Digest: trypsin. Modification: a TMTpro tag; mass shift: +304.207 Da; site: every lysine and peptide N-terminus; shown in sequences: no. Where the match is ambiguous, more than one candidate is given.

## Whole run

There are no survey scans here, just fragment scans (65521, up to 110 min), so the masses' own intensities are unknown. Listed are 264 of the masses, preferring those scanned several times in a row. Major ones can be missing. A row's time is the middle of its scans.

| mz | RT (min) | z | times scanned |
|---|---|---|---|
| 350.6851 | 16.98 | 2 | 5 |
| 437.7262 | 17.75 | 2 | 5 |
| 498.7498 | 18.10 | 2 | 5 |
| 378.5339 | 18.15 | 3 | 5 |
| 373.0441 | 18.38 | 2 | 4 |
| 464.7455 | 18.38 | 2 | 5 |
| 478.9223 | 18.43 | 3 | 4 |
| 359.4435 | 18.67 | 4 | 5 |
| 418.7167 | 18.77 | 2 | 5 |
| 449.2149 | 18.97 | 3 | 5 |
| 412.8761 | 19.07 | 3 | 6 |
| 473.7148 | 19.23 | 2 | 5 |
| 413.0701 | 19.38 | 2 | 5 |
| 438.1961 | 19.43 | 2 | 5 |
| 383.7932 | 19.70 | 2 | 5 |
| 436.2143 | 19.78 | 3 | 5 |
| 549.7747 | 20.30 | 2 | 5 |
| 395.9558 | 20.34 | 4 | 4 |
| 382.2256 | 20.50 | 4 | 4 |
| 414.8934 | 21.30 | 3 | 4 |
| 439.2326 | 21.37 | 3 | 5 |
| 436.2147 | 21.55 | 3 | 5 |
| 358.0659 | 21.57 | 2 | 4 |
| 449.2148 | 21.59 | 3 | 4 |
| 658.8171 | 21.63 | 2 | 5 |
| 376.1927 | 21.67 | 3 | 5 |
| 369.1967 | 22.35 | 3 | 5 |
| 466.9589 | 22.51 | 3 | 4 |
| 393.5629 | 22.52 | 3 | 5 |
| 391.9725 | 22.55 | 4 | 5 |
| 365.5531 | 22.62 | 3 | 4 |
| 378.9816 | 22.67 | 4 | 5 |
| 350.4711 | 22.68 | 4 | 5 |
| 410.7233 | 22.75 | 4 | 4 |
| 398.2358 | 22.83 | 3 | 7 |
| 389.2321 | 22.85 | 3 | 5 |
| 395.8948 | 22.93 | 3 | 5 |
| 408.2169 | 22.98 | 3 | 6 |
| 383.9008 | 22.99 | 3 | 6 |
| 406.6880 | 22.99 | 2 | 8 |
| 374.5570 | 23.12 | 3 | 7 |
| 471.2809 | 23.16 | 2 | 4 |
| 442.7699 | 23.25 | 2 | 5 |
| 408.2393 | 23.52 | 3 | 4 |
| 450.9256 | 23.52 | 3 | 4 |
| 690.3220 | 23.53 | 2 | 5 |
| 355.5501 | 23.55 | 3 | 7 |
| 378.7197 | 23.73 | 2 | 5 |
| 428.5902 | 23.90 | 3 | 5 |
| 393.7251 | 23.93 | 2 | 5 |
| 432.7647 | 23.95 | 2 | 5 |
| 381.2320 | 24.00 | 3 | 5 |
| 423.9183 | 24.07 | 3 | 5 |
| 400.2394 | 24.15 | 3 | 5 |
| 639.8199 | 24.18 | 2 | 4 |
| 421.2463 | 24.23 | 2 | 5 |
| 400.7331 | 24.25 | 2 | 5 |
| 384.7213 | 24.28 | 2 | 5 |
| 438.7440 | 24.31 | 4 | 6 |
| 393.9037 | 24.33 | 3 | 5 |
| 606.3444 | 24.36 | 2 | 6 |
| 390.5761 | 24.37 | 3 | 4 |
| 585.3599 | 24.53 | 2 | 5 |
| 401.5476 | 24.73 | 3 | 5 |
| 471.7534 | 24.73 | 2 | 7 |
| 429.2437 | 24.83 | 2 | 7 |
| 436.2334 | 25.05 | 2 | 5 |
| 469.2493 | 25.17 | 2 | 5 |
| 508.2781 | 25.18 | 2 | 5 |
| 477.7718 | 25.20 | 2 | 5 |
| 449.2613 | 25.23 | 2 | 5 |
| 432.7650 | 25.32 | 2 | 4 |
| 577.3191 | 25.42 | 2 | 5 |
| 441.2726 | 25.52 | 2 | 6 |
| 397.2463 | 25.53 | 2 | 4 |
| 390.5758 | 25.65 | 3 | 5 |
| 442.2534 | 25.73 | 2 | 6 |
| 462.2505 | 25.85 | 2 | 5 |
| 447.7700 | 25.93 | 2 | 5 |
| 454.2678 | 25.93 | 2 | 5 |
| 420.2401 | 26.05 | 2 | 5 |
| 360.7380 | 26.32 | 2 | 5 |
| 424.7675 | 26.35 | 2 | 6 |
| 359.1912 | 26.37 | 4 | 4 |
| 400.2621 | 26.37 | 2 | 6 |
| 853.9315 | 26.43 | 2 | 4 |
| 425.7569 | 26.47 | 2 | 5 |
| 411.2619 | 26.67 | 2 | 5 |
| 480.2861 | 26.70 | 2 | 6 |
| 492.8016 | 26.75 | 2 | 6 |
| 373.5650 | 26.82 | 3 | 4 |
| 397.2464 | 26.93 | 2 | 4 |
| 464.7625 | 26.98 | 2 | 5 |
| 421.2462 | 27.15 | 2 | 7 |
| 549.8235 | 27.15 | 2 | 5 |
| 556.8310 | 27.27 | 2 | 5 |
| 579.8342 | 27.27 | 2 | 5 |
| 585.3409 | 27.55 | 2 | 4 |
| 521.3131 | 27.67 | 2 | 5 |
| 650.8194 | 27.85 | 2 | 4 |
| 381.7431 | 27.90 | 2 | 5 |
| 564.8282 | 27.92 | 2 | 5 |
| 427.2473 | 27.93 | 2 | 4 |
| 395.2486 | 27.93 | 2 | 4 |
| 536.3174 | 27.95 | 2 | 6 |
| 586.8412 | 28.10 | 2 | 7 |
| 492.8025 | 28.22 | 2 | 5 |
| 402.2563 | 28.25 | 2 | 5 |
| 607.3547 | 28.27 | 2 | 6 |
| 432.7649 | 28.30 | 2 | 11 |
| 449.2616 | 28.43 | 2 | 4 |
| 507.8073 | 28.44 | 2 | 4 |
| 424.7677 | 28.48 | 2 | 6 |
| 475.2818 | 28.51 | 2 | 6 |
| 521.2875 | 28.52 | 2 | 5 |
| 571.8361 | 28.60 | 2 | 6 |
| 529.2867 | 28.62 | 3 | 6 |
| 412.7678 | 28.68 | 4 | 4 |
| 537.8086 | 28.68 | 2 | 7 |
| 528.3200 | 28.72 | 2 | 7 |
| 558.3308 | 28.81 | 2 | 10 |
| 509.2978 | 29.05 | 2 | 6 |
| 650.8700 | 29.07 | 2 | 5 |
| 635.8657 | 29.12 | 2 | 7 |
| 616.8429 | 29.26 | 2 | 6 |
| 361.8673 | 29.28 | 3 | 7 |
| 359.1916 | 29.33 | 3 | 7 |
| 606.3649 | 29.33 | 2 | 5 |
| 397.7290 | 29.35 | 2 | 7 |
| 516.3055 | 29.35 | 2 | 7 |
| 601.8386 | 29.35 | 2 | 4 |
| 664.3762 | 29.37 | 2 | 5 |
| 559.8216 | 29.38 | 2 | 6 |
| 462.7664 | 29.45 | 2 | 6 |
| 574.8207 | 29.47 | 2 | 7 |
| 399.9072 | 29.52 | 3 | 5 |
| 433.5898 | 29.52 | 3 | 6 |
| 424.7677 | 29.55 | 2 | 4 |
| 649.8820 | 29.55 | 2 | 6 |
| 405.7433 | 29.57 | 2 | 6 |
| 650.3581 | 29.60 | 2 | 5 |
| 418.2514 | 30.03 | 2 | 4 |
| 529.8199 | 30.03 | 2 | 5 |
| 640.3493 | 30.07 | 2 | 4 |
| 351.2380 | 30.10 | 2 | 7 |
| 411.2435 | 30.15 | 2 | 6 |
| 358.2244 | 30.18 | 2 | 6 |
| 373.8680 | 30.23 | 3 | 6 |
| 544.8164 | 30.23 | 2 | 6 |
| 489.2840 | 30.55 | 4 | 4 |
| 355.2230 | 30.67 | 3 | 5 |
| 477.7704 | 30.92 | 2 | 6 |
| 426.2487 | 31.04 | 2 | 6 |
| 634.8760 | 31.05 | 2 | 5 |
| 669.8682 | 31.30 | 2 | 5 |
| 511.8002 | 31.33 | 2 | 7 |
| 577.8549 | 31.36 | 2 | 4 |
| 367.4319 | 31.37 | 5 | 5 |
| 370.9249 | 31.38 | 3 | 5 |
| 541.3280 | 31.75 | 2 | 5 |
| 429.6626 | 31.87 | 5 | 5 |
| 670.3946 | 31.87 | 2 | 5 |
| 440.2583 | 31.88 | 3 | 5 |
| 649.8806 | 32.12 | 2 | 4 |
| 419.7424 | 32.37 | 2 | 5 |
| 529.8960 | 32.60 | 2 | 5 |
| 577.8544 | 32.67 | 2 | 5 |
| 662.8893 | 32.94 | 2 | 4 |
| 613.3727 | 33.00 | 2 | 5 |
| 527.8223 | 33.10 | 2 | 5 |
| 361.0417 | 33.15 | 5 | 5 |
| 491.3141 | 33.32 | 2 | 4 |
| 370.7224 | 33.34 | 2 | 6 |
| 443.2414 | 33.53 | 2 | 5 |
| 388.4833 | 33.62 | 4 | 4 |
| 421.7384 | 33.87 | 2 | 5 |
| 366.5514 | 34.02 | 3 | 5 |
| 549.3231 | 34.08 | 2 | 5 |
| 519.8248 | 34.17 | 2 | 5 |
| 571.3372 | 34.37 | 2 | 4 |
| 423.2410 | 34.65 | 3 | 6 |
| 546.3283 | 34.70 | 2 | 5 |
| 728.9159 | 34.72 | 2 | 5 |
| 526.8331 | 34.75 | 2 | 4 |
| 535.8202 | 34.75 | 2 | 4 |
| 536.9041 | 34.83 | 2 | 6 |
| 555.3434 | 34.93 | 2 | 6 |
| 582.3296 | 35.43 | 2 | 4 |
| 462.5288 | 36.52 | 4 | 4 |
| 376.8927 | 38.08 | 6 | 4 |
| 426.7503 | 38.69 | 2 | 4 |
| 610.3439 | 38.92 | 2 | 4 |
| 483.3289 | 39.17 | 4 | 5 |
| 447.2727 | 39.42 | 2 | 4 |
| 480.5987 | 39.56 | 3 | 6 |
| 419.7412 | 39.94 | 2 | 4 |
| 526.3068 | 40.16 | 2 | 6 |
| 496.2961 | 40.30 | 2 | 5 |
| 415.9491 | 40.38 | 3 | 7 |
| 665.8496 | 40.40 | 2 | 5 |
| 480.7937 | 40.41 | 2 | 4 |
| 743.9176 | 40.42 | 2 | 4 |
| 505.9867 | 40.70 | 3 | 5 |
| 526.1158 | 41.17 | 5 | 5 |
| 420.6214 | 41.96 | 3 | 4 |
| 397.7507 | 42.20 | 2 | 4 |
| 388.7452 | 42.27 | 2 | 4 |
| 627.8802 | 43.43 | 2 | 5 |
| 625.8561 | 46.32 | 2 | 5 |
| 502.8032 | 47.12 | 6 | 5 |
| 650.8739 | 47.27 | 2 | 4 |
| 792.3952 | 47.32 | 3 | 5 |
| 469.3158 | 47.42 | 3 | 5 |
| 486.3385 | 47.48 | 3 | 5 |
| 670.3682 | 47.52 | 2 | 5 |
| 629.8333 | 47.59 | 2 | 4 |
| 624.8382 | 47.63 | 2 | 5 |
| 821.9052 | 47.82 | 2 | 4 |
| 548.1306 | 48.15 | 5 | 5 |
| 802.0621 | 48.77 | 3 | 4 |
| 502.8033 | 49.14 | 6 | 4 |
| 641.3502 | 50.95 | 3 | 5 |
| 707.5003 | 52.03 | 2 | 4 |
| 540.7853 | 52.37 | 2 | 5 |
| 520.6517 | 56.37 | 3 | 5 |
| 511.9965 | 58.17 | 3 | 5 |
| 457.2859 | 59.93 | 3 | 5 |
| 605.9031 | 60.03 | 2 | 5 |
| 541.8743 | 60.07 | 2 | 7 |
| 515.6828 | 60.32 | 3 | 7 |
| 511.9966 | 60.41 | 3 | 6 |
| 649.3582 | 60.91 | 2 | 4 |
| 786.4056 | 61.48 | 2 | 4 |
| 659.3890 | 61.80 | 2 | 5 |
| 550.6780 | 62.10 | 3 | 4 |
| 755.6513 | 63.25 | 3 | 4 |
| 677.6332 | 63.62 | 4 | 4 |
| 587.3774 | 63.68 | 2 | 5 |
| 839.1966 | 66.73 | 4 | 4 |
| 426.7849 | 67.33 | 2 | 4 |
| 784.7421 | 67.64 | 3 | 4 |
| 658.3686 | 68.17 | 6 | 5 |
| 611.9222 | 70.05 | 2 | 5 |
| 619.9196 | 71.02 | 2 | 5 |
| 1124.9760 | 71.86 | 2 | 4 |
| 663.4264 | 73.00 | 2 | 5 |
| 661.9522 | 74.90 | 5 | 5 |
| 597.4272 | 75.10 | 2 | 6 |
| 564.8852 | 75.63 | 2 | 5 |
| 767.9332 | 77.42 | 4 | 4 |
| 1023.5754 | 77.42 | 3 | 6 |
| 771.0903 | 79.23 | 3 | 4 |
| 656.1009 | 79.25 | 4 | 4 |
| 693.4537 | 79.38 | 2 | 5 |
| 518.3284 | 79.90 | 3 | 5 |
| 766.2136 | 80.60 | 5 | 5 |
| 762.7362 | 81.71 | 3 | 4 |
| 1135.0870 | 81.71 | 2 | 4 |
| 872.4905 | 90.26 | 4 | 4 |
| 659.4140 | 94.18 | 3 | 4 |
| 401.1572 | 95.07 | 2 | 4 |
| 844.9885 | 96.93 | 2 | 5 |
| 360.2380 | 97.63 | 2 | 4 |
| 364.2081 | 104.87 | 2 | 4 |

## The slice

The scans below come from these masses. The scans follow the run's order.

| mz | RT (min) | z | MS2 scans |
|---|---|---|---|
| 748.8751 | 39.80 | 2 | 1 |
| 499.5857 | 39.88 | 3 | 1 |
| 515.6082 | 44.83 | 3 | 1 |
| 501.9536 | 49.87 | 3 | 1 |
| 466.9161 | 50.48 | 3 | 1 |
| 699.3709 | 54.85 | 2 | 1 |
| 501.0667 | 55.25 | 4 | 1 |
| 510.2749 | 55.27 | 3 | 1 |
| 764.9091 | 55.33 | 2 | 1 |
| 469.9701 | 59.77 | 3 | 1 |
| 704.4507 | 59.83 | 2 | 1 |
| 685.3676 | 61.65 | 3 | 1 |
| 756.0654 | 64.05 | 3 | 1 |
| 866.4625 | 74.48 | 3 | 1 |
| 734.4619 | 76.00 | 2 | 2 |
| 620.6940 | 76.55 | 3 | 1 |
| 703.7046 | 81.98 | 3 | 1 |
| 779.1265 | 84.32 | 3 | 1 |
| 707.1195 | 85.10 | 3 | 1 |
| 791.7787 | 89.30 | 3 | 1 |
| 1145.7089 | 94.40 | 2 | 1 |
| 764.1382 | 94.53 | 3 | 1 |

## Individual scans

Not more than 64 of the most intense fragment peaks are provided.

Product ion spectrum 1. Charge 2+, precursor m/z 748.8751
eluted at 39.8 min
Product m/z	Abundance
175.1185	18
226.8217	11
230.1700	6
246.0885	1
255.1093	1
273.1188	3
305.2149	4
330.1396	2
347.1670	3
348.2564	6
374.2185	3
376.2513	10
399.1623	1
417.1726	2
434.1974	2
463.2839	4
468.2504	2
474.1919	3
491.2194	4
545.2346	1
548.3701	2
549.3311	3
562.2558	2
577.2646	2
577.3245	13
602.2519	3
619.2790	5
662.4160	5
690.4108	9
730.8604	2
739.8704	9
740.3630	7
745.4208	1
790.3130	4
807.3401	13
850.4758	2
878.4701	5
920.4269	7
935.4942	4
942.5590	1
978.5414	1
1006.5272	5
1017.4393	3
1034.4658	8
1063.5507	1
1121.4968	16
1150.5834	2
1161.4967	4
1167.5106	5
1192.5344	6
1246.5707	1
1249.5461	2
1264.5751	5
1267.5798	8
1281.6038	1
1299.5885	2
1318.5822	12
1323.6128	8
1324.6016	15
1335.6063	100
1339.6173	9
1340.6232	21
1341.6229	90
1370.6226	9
Proposed peptides:
* ASNIGMGAGSGDR | 0.99
Peaks accounted for:
| m/z | ion |
|---|---|
| 175.1185 | y1 |
| 246.0885 | GMG internal |
| 273.1188 | y2-17 |
| 305.2149 | whole tag |
| 330.1396 | y3-17 |
| 347.1670 | y3 |
| 348.2564 | a1 |
| 376.2513 | b1 |
| 417.1726 | y4-17 |
| 434.1974 | y4 |
| 463.2839 | b2 |
| 474.1919 | y5-17 |
| 491.2194 | y5 |
| 545.2346 | y6-17 |
| 549.3311 | a3 |
| 562.2558 | y6 |
| 577.3245 | b3 |
| 602.2519 | y7-17 |
| 619.2790 | y7 |
| 662.4160 | a4 |
| 690.4108 | b4 |
| 739.8704 | precursor-18(2+) |
| 740.3630 | precursor-17(2+) |
| 790.3130 | y9-17 |
| 807.3401 | y9 |
| 850.4758 | a6 |
| 878.4701 | b6 |
| 920.4269 | y10 |
| 935.4942 | b7 |
| 1006.5272 | b8 |
| 1017.4393 | y11-17 |
| 1034.4658 | y11 |
| 1063.5507 | b9 |
| 1121.4968 | y12 |
| 1150.5834 | b10 |

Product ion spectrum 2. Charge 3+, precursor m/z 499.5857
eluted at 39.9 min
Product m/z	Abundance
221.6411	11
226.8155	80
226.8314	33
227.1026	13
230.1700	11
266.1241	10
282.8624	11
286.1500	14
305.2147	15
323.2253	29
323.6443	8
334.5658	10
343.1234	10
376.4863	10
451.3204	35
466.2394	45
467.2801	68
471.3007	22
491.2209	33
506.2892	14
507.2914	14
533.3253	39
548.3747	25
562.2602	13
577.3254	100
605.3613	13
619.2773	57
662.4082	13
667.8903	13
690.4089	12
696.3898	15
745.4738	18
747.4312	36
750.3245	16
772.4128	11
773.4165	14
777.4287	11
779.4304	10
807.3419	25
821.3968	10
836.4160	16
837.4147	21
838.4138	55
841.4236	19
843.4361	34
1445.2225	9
Same neutral mass as scan 1, at another charge and at about the same time. Recurring here: scan 1's b3, b4, y5, y6, y7 and y9.
Proposed peptides:
* ASNIGMGAGSGDR | 0.99
Peaks accounted for:
| m/z | ion |
|---|---|
| 305.2147 | whole tag |
| 491.2209 | y5 |
| 562.2602 | y6 |
| 577.3254 | b3 |
| 619.2773 | y7 |
| 690.4089 | b4 |
| 747.4312 | b5 |
| 750.3245 | y8 |
| 807.3419 | y9 |

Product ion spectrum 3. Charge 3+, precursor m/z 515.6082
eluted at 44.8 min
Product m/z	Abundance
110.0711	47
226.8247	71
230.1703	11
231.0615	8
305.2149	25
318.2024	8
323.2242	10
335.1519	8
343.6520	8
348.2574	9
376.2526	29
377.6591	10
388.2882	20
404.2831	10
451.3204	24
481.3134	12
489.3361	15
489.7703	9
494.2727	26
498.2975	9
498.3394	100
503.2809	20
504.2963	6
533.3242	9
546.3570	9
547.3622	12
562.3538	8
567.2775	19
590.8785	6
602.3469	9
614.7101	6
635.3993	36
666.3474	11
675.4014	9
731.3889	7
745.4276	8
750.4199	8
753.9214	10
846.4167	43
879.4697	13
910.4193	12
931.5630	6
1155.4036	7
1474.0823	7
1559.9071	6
Proposed peptides:
* M(+15.99)DVEDHPLIR | 0.95
Peaks accounted for:
| m/z | ion |
|---|---|
| 110.0711 | imm(H) |
| 305.2149 | whole tag |
| 318.2024 | y5(2+) |
| 481.3134 | y4-17 |
| 489.7703 | y8(2+) |
| 494.2727 | precursor-64(3+) |
| 498.3394 | y4 |
| 503.2809 | b2-64 |
| 567.2775 | b2 |
| 602.3469 | b3-64 |
| 635.3993 | y5 |
| 666.3474 | b3 |
| 731.3889 | b4-64 |
| 750.4199 | y6 |
| 846.4167 | b5-64 |
| 879.4697 | y7 |
| 910.4193 | b5 |

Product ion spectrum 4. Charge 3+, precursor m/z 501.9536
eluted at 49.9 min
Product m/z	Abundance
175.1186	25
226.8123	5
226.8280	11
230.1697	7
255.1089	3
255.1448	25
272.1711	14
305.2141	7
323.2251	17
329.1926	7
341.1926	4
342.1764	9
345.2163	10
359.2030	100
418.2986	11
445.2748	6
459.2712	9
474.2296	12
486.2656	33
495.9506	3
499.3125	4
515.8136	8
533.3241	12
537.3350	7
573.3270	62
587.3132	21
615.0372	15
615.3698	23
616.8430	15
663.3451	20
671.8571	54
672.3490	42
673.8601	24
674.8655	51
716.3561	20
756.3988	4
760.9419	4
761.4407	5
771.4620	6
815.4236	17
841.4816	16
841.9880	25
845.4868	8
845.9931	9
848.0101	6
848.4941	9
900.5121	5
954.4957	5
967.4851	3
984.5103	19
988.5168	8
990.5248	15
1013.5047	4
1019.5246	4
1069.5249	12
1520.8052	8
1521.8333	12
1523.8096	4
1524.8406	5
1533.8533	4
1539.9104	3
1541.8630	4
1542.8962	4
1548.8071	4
Proposed peptides:
* IDRVEIDSPR | 0.99
Peaks accounted for:
| m/z | ion |
|---|---|
| 175.1186 | y1 |
| 255.1448 | y2-17 |
| 272.1711 | y2 |
| 305.2141 | whole tag |
| 341.1926 | y3-18 |
| 342.1764 | y3-17 |
| 345.2163 | b3(2+) |
| 359.2030 | y3 |
| 418.2986 | b1 |
| 459.2712 | b5(2+) |
| 474.2296 | y4 |
| 486.2656 | y8(2+) |
| 495.9506 | precursor-18(3+) |
| 515.8136 | b6(2+) |
| 533.3241 | b2 |
| 573.3270 | b7(2+) |
| 587.3132 | y5 |
| 616.8430 | b8(2+) |
| 716.3561 | y6 |
| 771.4620 | b4-17 |
| 815.4236 | y7 |
| 900.5121 | b5-17 |
| 954.4957 | y8-17 |
| 1069.5249 | y9-17 |

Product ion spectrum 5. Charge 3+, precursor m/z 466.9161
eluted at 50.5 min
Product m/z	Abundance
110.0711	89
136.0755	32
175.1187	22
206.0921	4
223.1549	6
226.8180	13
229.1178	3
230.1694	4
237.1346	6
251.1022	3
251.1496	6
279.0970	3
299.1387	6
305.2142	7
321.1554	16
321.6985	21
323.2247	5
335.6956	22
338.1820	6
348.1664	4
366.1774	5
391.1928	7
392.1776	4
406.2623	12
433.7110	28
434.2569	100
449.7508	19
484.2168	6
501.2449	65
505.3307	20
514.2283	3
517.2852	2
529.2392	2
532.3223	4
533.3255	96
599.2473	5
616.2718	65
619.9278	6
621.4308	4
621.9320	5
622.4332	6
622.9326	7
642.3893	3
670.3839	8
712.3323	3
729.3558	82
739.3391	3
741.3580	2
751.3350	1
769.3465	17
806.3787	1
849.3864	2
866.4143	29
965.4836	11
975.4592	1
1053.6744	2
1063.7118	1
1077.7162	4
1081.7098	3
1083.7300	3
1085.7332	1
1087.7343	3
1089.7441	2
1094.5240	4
Proposed peptides:
* EVHLDYYR | 0.99
Peaks accounted for:
| m/z | ion |
|---|---|
| 110.0711 | imm(H) |
| 136.0755 | imm(Y) |
| 175.1187 | y1 |
| 223.1549 | HL-28 internal |
| 229.1178 | LD internal |
| 237.1346 | VH internal |
| 251.1022 | DY-28 internal |
| 251.1496 | HL internal |
| 279.0970 | DY internal |
| 305.2142 | whole tag |
| 321.1554 | y2-17 |
| 335.6956 | b3(2+) |
| 338.1820 | y2 |
| 366.1774 | HLD internal |
| 406.2623 | a1 |
| 433.7110 | y6(2+) |
| 434.2569 | b1 |
| 449.7508 | b5(2+) |
| 484.2168 | y3-17 |
| 501.2449 | y3 |
| 505.3307 | a2 |
| 529.2392 | HLDY internal |
| 533.3255 | b2 |
| 599.2473 | y4-17 |
| 616.2718 | y4 |
| 642.3893 | a3 |
| 670.3839 | b3 |
| 712.3323 | y5-17 |
| 729.3558 | y5 |
| 849.3864 | y6-17 |
| 866.4143 | y6 |
| 965.4836 | y7 |

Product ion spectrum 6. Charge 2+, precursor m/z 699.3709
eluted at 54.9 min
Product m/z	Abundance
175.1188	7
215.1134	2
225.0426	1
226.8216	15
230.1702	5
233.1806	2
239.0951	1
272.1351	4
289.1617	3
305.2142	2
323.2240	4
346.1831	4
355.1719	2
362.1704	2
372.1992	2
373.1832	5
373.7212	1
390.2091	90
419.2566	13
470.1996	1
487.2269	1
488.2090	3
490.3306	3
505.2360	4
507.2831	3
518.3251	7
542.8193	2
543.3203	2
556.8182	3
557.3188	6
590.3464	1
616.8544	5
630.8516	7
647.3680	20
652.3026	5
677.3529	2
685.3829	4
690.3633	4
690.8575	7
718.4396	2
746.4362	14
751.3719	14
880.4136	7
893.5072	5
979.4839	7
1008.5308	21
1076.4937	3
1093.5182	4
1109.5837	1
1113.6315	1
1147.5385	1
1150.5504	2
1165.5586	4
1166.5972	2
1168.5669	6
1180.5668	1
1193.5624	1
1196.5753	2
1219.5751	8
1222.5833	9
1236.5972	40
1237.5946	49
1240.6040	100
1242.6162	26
Proposed peptides:
* NVEVFDTGGR | 0.99
Peaks accounted for:
| m/z | ion |
|---|---|
| 175.1188 | y1 |
| 215.1134 | y2-17 |
| 272.1351 | y3-17 |
| 289.1617 | y3 |
| 305.2142 | whole tag |
| 362.1704 | VFD internal |
| 372.1992 | y4-18 |
| 373.1832 | y4-17 |
| 390.2091 | y4 |
| 419.2566 | b1 |
| 487.2269 | y5-18 |
| 488.2090 | y5-17 |
| 490.3306 | a2 |
| 505.2360 | y5 |
| 518.3251 | b2 |
| 647.3680 | b3 |
| 652.3026 | y6 |
| 690.3633 | precursor-18(2+) |
| 690.8575 | precursor-17(2+) |
| 718.4396 | a4 |
| 746.4362 | b4 |
| 751.3719 | y7 |
| 880.4136 | y8 |
| 893.5072 | b5 |
| 979.4839 | y9 |
| 1008.5308 | b6 |
| 1109.5837 | b7 |
| 1166.5972 | b8 |

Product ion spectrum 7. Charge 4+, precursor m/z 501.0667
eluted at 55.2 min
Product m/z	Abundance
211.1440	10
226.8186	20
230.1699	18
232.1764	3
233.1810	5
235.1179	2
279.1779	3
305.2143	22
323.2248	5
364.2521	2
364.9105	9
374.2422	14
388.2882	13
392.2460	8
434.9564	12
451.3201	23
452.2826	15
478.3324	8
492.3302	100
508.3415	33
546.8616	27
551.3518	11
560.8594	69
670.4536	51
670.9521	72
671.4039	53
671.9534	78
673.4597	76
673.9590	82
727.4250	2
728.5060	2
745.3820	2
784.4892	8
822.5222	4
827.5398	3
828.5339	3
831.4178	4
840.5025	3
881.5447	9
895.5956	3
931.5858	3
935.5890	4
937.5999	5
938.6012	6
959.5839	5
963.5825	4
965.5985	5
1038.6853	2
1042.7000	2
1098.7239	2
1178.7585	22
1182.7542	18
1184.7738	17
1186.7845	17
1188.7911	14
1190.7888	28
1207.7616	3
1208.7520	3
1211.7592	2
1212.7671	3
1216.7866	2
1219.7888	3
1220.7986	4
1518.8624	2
Proposed peptides:
* FVKHPIYGK | 0.99
Peaks accounted for:
| m/z | ion |
|---|---|
| 305.2143 | whole tag |
| 374.2422 | b4(3+) |
| 451.3201 | y1 |
| 452.2826 | b1 |
| 492.3302 | b3(2+) |
| 508.3415 | y2 |
| 551.3518 | b2 |
| 560.8594 | b4(2+) |
| 671.4039 | y3 |
| 784.4892 | y4 |
| 881.5447 | y5 |

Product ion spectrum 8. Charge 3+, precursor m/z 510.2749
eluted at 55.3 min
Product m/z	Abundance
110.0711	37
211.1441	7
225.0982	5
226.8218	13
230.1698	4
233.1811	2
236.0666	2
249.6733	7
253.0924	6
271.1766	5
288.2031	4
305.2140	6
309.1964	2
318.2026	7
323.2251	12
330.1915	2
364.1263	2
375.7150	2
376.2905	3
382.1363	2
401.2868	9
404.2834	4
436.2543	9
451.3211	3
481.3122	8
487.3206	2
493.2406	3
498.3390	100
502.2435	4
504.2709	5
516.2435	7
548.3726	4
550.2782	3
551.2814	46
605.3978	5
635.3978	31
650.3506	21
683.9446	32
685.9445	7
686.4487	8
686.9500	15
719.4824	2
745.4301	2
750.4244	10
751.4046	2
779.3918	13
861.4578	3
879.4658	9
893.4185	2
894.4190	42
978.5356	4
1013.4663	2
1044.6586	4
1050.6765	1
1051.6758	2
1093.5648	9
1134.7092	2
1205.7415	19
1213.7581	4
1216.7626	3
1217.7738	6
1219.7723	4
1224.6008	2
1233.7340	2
Relative to scan 3, this peptide measures about 16.00 Da lighter. Shared peaks include scan 3's y4, y5, y5(2+), y6 and y7. Moved by the same mass: that scan's b2 to 551.2814, b3 to 650.3506, b5 to 894.4190.
Proposed peptides:
* MDVEDHPLIR | 0.99
Peaks accounted for:
| m/z | ion |
|---|---|
| 110.0711 | imm(H) |
| 211.1441 | PL internal |
| 225.0982 | DH-28 internal |
| 249.6733 | y4(2+) |
| 253.0924 | DH internal |
| 271.1766 | y2-17 |
| 288.2031 | y2 |
| 305.2140 | whole tag |
| 318.2026 | y5(2+) |
| 364.1263 | EDH-18 internal |
| 375.7150 | y6(2+) |
| 382.1363 | EDH internal |
| 401.2868 | y3 |
| 436.2543 | b1 |
| 481.3122 | y4-17 |
| 498.3390 | y4 |
| 504.2709 | precursor-18(3+) |
| 516.2435 | b6(2+) |
| 551.2814 | b2 |
| 635.3978 | y5 |
| 650.3506 | b3 |
| 750.4244 | y6 |
| 779.3918 | b4 |
| 861.4578 | y7-18 |
| 879.4658 | y7 |
| 894.4190 | b5 |
| 978.5356 | y8 |
| 1013.4663 | b6-18 |
| 1093.5648 | y9 |

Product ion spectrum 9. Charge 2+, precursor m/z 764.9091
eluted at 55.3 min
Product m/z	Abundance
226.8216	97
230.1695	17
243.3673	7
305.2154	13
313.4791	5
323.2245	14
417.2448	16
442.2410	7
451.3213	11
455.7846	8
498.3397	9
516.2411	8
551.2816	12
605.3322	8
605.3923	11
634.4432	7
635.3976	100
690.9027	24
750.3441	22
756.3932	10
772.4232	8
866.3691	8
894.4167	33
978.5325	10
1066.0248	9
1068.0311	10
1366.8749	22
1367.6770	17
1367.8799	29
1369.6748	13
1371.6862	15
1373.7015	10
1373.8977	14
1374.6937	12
Same neutral mass as scan 8, in a different charge state and at about the same time. Recurring here: scan 8's b2, b5, b6(2+), y4, y5 and y8.
Proposed peptides:
* MDVEDHPLIR | 0.90
Peaks accounted for:
| m/z | ion |
|---|---|
| 305.2154 | whole tag |
| 498.3397 | y4 |
| 516.2411 | b6(2+) |
| 551.2816 | b2 |
| 635.3976 | y5 |
| 756.3932 | precursor-17(2+) |
| 894.4167 | b5 |
| 978.5325 | y8 |

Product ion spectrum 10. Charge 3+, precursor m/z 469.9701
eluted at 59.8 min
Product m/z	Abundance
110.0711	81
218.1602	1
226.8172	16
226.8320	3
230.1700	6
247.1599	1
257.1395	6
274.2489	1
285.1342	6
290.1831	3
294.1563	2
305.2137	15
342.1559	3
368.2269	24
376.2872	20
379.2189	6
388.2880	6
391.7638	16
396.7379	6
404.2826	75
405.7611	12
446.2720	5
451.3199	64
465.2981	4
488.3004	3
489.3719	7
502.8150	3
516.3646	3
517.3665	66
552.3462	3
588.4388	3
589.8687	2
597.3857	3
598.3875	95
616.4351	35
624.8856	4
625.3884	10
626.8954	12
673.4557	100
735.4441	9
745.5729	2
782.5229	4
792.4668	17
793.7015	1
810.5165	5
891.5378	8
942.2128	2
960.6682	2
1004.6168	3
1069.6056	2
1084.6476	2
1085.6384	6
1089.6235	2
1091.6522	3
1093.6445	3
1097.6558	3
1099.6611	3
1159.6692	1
Proposed peptides:
* VIVGHFK | 0.99
Peaks accounted for:
| m/z | ion |
|---|---|
| 110.0711 | imm(H) |
| 257.1395 | HF-28 internal |
| 285.1342 | HF internal |
| 294.1563 | VGH internal |
| 305.2137 | whole tag |
| 342.1559 | GHF internal |
| 368.2269 | y3(2+) |
| 376.2872 | a1 |
| 396.7379 | y4(2+) |
| 404.2826 | b1 |
| 405.7611 | b5(2+) |
| 446.2720 | y5(2+) |
| 451.3199 | y1 |
| 489.3719 | a2 |
| 502.8150 | y6(2+) |
| 517.3665 | b2 |
| 588.4388 | a3 |
| 598.3875 | y2 |
| 616.4351 | b3 |
| 673.4557 | b4 |
| 735.4441 | y3 |
| 782.5229 | a5 |
| 792.4668 | y4 |
| 810.5165 | b5 |
| 891.5378 | y5 |
| 1004.6168 | y6 |

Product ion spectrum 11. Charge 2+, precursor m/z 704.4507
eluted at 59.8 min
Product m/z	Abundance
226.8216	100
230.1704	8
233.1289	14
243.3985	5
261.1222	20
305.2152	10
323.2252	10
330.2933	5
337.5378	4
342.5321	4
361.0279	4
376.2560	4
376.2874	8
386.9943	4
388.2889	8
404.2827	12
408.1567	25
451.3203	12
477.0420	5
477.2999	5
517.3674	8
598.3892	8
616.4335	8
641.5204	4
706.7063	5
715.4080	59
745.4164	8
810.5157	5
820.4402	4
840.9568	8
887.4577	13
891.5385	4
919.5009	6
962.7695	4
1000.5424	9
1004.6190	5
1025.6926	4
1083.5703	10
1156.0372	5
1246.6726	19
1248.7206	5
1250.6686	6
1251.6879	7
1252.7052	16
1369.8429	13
Same neutral mass as scan 10, at another charge and at about the same time. The peaks in common include scan 10's b1, b2, b3, b5, y1, y2, y5 and y6.
Proposed peptides:
* VIVGHFK | 0.90
Peaks accounted for:
| m/z | ion |
|---|---|
| 305.2152 | whole tag |
| 376.2874 | a1 |
| 404.2827 | b1 |
| 451.3203 | y1 |
| 517.3674 | b2 |
| 598.3892 | y2 |
| 616.4335 | b3 |
| 810.5157 | b5 |
| 891.5385 | y5 |
| 1004.6190 | y6 |

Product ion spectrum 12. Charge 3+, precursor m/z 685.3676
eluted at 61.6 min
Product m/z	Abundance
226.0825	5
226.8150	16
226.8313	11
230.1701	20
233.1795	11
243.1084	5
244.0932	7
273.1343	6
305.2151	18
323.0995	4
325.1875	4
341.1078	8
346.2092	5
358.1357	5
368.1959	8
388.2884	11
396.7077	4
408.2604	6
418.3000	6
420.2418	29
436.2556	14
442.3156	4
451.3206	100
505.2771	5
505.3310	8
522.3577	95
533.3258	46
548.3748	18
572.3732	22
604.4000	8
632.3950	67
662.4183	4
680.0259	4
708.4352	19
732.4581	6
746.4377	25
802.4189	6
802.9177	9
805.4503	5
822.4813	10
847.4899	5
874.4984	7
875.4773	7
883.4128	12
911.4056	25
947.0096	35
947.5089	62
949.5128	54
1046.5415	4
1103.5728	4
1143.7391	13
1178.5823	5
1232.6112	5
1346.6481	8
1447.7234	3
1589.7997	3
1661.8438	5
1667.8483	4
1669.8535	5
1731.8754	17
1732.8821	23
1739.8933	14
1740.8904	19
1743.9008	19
Proposed peptides:
* DLVNQDGGENWAK | 0.99
Peaks accounted for:
| m/z | ion |
|---|---|
| 243.1084 | NQ internal |
| 244.0932 | QD internal |
| 305.2151 | whole tag |
| 346.2092 | y3-17(2+) |
| 358.1357 | NQD internal |
| 420.2418 | b1 |
| 451.3206 | y1 |
| 505.3310 | a2 |
| 522.3577 | y2 |
| 533.3258 | b2 |
| 604.4000 | a3 |
| 632.3950 | b3 |
| 708.4352 | y3 |
| 746.4377 | b4 |
| 805.4503 | y4-17 |
| 822.4813 | y4 |
| 874.4984 | b5 |
| 1046.5415 | b7 |
| 1103.5728 | b8 |
| 1232.6112 | b9 |
| 1346.6481 | b10 |
Apparently also in the isolation window: LSQVDESDLTNPK (3+), giving y2 548.3748, y3 662.4183, b4 732.4581, b5 847.4899, b8 1178.5823

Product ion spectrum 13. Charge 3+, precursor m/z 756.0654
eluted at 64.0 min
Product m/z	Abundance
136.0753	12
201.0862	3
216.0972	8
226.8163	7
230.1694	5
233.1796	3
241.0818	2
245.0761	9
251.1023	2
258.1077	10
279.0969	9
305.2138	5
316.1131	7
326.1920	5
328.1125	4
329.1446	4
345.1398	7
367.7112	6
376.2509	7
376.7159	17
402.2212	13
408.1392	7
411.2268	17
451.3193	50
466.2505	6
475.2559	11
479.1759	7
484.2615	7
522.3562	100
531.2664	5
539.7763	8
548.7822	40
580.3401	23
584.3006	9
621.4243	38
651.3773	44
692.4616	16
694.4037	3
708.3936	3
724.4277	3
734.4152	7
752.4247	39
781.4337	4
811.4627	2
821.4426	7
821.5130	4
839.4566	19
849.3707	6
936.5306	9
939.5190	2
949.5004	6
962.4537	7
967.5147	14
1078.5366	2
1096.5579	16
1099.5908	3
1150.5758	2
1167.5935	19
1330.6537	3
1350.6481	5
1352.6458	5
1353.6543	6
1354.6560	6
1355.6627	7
Proposed peptides:
* AGFATSQEAYDEAVAK | 0.99
Peaks accounted for:
| m/z | ion |
|---|---|
| 136.0753 | imm(Y) |
| 201.0862 | EA internal |
| 216.0972 | SQ internal |
| 245.0761 | DE internal |
| 251.1023 | YD-28 internal |
| 258.1077 | QE internal |
| 279.0969 | YD internal |
| 305.2138 | whole tag |
| 316.1131 | DEA internal |
| 329.1446 | QEA internal |
| 345.1398 | SQE internal |
| 376.2509 | b1 |
| 408.1392 | YDE internal |
| 451.3193 | y1 |
| 479.1759 | EAYD internal |
| 522.3562 | y2 |
| 580.3401 | b3 |
| 621.4243 | y3 |
| 651.3773 | b4 |
| 692.4616 | y4 |
| 724.4277 | a5 |
| 734.4152 | b5-18 |
| 752.4247 | b5 |
| 811.4627 | a6 |
| 821.4426 | b6-18 |
| 839.4566 | b6 |
| 936.5306 | y6 |
| 939.5190 | a7 |
| 949.5004 | b7-18 |
| 967.5147 | b7 |
| 1096.5579 | b8 |
| 1099.5908 | y7 |
| 1150.5758 | b9-17 |
| 1167.5935 | b9 |
| 1330.6537 | b10 |

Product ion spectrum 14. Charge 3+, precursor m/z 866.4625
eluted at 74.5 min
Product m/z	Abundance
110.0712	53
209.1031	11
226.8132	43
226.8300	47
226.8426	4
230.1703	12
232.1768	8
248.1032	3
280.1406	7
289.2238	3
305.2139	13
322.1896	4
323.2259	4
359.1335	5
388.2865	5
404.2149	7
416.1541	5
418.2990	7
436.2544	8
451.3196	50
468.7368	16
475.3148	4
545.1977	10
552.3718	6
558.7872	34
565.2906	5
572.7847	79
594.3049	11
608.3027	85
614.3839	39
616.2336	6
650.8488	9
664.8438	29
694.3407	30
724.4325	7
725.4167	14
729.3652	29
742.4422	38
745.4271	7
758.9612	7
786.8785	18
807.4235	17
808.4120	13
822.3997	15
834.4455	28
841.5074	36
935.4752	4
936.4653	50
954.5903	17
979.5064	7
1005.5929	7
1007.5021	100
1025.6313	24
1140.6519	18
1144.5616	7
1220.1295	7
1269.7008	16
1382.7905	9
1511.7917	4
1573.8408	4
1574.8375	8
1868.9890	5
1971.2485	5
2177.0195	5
Proposed peptides:
* MEELEAHAIEN(+0.98)AIVQYK | 0.99
Peaks accounted for:
| m/z | ion |
|---|---|
| 110.0712 | imm(H) |
| 209.1031 | AH internal |
| 280.1406 | AHA internal |
| 305.2139 | whole tag |
| 322.1896 | HAI internal |
| 436.2544 | b1 |
| 451.3196 | y1 |
| 572.7847 | b7(2+) |
| 608.3027 | b8(2+) |
| 614.3839 | y2 |
| 664.8438 | b9(2+) |
| 694.3407 | b3 |
| 724.4325 | y3-18 |
| 725.4167 | y3-17 |
| 729.3652 | b10(2+) |
| 742.4422 | y3 |
| 786.8785 | b11(2+) |
| 807.4235 | b4 |
| 822.3997 | b12(2+) |
| 841.5074 | y4 |
| 936.4653 | b5 |
| 954.5903 | y5 |
| 979.5064 | a6 |
| 1007.5021 | b6 |
| 1025.6313 | y6 |
| 1140.6519 | y7 |
| 1144.5616 | b7 |
| 1269.7008 | y8 |
| 1382.7905 | y9 |
| 1573.8408 | y11-17 |
| 1574.8375 | y11-17 iso1 |

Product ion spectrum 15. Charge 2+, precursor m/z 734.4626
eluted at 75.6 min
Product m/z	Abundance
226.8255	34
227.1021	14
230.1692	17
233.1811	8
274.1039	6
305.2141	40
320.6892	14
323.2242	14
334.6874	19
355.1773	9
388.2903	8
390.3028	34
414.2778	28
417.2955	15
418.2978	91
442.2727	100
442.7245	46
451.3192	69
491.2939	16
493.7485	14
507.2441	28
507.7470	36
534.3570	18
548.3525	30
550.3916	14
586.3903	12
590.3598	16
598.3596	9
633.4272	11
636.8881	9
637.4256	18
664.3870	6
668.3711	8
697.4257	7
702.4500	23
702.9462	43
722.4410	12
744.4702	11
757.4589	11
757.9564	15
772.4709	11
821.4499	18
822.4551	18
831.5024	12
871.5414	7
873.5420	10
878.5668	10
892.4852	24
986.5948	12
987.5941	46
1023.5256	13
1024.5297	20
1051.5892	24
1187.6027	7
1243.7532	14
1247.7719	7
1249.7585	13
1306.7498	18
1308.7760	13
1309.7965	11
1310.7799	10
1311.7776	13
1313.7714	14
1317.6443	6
Proposed peptides:
* WVLQSVK | 0.90
Peaks accounted for:
| m/z | ion |
|---|---|
| 305.2141 | whole tag |
| 451.3192 | y1 |
| 491.2939 | b1 |
| 550.3916 | y2 |
| 590.3598 | b2 |
| 637.4256 | y3 |
| 831.5024 | b4 |
| 878.5668 | y5 |
Apparently also in the isolation window: LPAWVM(+15.99)K (2+), giving b3 586.3903, y2 598.3596, y3 697.4257, b4 772.4709, b5 871.5414, y6 1051.5892

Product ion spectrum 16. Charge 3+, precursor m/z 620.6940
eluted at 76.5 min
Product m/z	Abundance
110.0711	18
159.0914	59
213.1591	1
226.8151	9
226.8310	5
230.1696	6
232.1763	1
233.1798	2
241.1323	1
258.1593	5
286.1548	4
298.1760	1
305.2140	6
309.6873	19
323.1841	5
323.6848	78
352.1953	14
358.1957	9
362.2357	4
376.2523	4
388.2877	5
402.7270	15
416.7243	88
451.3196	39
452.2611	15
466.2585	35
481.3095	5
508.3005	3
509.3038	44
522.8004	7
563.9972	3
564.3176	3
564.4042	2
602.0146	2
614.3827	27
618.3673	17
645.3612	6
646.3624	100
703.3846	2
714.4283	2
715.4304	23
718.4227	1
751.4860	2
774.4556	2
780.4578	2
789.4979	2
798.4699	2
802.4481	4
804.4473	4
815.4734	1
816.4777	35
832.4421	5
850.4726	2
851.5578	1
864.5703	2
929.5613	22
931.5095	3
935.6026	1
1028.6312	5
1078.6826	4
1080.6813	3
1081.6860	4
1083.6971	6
Proposed peptides:
* GFHWVITTYK | 0.99
Peaks accounted for:
| m/z | ion |
|---|---|
| 110.0711 | imm(H) |
| 159.0914 | imm(W) |
| 213.1591 | VI internal |
| 258.1593 | WV-28 internal |
| 286.1548 | WV internal |
| 305.2140 | whole tag |
| 323.6848 | b3(2+) |
| 362.2357 | b1 |
| 416.7243 | b4(2+) |
| 451.3196 | y1 |
| 466.2585 | b5(2+) |
| 481.3095 | a2 |
| 509.3038 | b2 |
| 522.8004 | b6(2+) |
| 564.3176 | b7-18(2+) |
| 614.3827 | y2 |
| 618.3673 | a3 |
| 646.3624 | b3 |
| 715.4304 | y3 |
| 798.4699 | y4-18 |
| 804.4473 | a4 |
| 816.4777 | y4 |
| 832.4421 | b4 |
| 929.5613 | y5 |
| 931.5095 | b5 |
| 1028.6312 | y6 |

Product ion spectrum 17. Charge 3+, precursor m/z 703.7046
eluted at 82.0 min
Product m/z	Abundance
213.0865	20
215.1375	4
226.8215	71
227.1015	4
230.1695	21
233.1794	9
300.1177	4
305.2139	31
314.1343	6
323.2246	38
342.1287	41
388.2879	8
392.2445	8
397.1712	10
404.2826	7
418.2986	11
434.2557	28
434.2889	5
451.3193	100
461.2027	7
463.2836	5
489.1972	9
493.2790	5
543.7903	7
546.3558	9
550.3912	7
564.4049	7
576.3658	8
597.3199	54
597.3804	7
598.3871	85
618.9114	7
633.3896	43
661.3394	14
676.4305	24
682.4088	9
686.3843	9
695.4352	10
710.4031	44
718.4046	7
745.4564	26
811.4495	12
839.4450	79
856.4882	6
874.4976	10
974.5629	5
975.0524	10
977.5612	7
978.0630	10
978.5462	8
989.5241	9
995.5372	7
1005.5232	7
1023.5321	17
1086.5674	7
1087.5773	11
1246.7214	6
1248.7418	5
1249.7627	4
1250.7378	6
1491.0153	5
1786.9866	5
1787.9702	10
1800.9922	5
Proposed peptides:
* EYIEPSPDEFFK | 0.99
Peaks accounted for:
| m/z | ion |
|---|---|
| 213.0865 | PD internal |
| 227.1015 | EP internal |
| 300.1177 | SPD internal |
| 305.2139 | whole tag |
| 314.1343 | EPS internal |
| 342.1287 | PDE internal |
| 397.1712 | PSPD internal |
| 434.2557 | b1 |
| 434.2889 | y1-17 |
| 451.3193 | y1 |
| 489.1972 | PDEF internal |
| 543.7903 | y6(2+) |
| 597.3199 | b2 |
| 598.3871 | y2 |
| 682.4088 | a3 |
| 710.4031 | b3 |
| 745.4564 | y3 |
| 811.4495 | a4 |
| 839.4450 | b4 |
| 856.4882 | y4-18 |
| 874.4976 | y4 |
| 989.5241 | y5 |
| 995.5372 | a6 |
| 1005.5232 | b6-18 |
| 1023.5321 | b6 |
| 1086.5674 | y6 |

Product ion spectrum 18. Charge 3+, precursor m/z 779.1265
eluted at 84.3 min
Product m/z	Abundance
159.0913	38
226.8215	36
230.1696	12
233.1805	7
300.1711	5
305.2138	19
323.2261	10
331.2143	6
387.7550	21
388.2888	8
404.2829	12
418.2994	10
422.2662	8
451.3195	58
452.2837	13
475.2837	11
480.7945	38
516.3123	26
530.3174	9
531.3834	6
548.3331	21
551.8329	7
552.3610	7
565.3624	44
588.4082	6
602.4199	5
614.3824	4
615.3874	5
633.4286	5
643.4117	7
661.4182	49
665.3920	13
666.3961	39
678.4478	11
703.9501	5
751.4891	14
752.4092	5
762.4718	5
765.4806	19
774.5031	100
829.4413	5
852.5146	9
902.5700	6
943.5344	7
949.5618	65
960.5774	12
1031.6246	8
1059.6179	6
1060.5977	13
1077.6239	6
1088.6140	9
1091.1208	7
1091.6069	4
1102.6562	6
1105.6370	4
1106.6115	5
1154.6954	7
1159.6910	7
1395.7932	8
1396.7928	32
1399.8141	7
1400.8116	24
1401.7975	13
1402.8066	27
Proposed peptides:
* AATILWAAGVQPSSINK | 0.99
Peaks accounted for:
| m/z | ion |
|---|---|
| 159.0913 | imm(W) |
| 300.1711 | LW internal |
| 305.2138 | whole tag |
| 331.2143 | y3-17(2+) |
| 451.3195 | y1 |
| 475.2837 | y6(2+) |
| 530.3174 | b3-18 |
| 548.3331 | b3 |
| 565.3624 | y2 |
| 633.4286 | a4 |
| 643.4117 | b4-18 |
| 661.4182 | b4 |
| 678.4478 | y3 |
| 765.4806 | y4 |
| 774.5031 | b5 |
| 852.5146 | y5 |
| 949.5618 | y6 |
| 960.5774 | b6 |
| 1031.6246 | b7 |
| 1059.6179 | y7-18 |
| 1060.5977 | y7-17 |
| 1077.6239 | y7 |
| 1102.6562 | b8 |
| 1159.6910 | b9 |

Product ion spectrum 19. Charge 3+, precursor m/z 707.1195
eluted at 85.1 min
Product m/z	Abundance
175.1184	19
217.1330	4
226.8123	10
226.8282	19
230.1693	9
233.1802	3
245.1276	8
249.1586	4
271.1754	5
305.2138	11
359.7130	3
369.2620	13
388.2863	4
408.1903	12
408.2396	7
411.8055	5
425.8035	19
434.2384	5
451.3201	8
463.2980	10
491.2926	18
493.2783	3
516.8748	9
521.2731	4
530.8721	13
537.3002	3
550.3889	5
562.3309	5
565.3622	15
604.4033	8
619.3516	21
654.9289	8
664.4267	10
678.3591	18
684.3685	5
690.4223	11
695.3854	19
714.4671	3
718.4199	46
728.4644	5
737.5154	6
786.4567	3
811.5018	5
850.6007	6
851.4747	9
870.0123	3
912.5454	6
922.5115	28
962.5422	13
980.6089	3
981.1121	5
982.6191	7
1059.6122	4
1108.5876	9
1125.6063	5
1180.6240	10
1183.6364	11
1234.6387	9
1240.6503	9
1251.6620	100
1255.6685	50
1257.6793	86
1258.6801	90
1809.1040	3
Proposed peptides:
* KIPIFTFVNK | 0.90
Peaks accounted for:
| m/z | ion |
|---|---|
| 305.2138 | whole tag |
| 369.2620 | b1(2+) |
| 425.8035 | b2(2+) |
| 451.3201 | y1 |
| 530.8721 | b4(2+) |
| 565.3622 | y2 |
| 604.4033 | b5(2+) |
| 654.9289 | b6(2+) |
| 664.4267 | y3 |
| 728.4644 | b7(2+) |
| 737.5154 | b1 |
| 811.5018 | y4 |
| 850.6007 | b2 |
| 912.5454 | y5 |
| 1059.6122 | y6 |
Apparently also in the isolation window: WAGVPFYLR (2+), giving y1 175.1184, b2 562.3309, b3 619.3516, y5 695.3854, b4 718.4199, y7 851.4747, y8 922.5115, b6 962.5422, b7 1125.6063

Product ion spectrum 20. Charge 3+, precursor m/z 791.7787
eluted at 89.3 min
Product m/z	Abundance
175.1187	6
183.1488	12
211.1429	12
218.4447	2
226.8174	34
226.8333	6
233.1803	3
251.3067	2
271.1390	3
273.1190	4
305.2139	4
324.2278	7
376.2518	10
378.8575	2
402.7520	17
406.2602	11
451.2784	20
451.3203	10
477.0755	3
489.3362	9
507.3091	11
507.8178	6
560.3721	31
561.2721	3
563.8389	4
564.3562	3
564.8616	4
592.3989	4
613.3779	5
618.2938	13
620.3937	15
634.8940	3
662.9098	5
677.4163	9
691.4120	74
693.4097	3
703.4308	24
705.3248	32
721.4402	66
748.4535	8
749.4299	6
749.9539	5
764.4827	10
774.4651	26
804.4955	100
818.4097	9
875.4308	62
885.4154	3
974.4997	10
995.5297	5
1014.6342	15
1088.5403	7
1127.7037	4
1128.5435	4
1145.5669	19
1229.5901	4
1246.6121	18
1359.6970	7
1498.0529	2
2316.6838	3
Proposed peptides:
* AIAMLPILTGNVGISGGNSGAR | 0.99
Peaks accounted for:
| m/z | ion |
|---|---|
| 175.1187 | y1 |
| 183.1488 | LP-28 internal |
| 211.1429 | LP internal |
| 271.1390 | GNV internal |
| 273.1190 | TGN internal |
| 305.2139 | whole tag |
| 324.2278 | LPI internal |
| 376.2518 | b1 |
| 489.3362 | b2 |
| 560.3721 | b3 |
| 561.2721 | y6 |
| 618.2938 | y7 |
| 691.4120 | b4 |
| 705.3248 | y8 |
| 804.4955 | b5 |
| 818.4097 | y9 |
| 875.4308 | y10 |
| 974.4997 | y11 |
| 1014.6342 | b7 |
| 1088.5403 | y12 |
| 1128.5435 | y13-17 |
| 1145.5669 | y13 |
| 1229.5901 | y14-17 |
| 1246.6121 | y14 |
| 1359.6970 | y15 |

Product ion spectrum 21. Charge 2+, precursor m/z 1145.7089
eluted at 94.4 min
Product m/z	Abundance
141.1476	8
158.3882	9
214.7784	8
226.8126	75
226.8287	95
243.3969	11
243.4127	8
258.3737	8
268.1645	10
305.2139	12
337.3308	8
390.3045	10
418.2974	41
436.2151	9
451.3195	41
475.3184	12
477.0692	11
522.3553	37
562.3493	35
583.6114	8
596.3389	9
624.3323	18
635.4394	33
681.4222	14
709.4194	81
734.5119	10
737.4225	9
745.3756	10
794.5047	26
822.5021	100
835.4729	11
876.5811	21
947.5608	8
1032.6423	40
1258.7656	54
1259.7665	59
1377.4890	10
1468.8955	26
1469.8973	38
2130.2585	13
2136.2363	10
Proposed peptides:
* IGSFIPIPGIDAAVLAK | 0.99
Peaks accounted for:
| m/z | ion |
|---|---|
| 268.1645 | IPG internal |
| 305.2139 | whole tag |
| 390.3045 | a1 |
| 418.2974 | b1 |
| 451.3195 | y1 |
| 475.3184 | b2 |
| 522.3553 | y2 |
| 562.3493 | b3 |
| 635.4394 | y3 |
| 681.4222 | a4 |
| 709.4194 | b4 |
| 734.5119 | y4 |
| 794.5047 | a5 |
| 822.5021 | b5 |
| 876.5811 | y6 |
| 1032.6423 | b7 |
| 1258.7656 | y10 |
| 1259.7665 | y10 iso1 |
| 1468.8955 | y12 |
| 1469.8973 | y12 iso1 |

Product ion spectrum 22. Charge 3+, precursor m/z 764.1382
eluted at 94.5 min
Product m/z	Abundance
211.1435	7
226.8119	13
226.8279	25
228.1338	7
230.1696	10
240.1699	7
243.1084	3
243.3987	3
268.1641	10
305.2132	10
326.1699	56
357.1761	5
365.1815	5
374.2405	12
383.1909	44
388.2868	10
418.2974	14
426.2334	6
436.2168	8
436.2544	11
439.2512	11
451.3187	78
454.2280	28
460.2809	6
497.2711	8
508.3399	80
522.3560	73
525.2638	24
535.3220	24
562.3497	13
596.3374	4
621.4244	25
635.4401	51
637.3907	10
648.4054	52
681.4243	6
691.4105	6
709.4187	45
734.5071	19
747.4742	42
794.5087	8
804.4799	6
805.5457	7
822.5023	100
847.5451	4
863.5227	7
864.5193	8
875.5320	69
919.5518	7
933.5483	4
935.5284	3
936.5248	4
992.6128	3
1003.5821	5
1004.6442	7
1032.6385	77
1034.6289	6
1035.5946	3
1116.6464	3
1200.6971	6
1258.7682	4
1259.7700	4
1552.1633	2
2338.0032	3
The same neutral mass as scan 21, at another charge and at about the same time. Recurring here: that scan's b4, b5, b7, y1, y2, y3, y4 and y10.
Proposed peptides:
* IGSFIPIPGIDAAVLAK | 0.99
Peaks accounted for:
| m/z | ion |
|---|---|
| 211.1435 | IP internal |
| 268.1641 | IPG internal |
| 305.2132 | whole tag |
| 357.1761 | GIDA internal |
| 383.1909 | PGID internal |
| 418.2974 | b1 |
| 451.3187 | y1 |
| 454.2280 | PGIDA internal |
| 522.3560 | y2 |
| 525.2638 | PGIDAA internal |
| 562.3497 | b3 |
| 635.4401 | y3 |
| 681.4243 | a4 |
| 691.4105 | b4-18 |
| 709.4187 | b4 |
| 734.5071 | y4 |
| 794.5087 | a5 |
| 805.5457 | y5 |
| 822.5023 | b5 |
| 919.5518 | b6 |
| 1004.6442 | a7 |
| 1032.6385 | b7 |
| 1258.7682 | y10 |
| 1259.7700 | y10 iso1 |
Apparently also in the isolation window: MVIVQPLDLLNQIGKFDAK (4+), giving b2 535.3220, b3 648.4054, b4 747.4742, b5 875.5320, b8 1200.6971

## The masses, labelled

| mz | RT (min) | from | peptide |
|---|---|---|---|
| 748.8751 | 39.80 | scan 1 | ASNIGMGAGSGDR |
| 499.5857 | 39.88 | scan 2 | ASNIGMGAGSGDR |
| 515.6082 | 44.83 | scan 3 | M(+15.99)DVEDHPLIR |
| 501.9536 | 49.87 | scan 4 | IDRVEIDSPR |
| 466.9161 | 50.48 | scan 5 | EVHLDYYR |
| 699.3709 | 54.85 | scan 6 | NVEVFDTGGR |
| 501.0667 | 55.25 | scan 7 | FVKHPIYGK |
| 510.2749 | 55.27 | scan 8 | MDVEDHPLIR |
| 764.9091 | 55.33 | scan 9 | MDVEDHPLIR |
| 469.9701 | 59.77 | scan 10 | VIVGHFK |
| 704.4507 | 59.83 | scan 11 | VIVGHFK |
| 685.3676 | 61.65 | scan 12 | DLVNQDGGENWAK |
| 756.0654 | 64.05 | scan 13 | AGFATSQEAYDEAVAK |
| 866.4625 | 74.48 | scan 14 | MEELEAHAIEN(+0.98)AIVQYK |
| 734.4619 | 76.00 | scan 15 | WVLQSVK |
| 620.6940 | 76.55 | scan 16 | GFHWVITTYK |
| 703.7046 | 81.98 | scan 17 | EYIEPSPDEFFK |
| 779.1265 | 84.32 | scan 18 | AATILWAAGVQPSSINK |
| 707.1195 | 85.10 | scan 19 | KIPIFTFVNK |
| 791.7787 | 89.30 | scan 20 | AIAMLPILTGNVGISGGNSGAR |
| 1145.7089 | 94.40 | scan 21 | IGSFIPIPGIDAAVLAK |
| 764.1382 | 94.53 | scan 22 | IGSFIPIPGIDAAVLAK |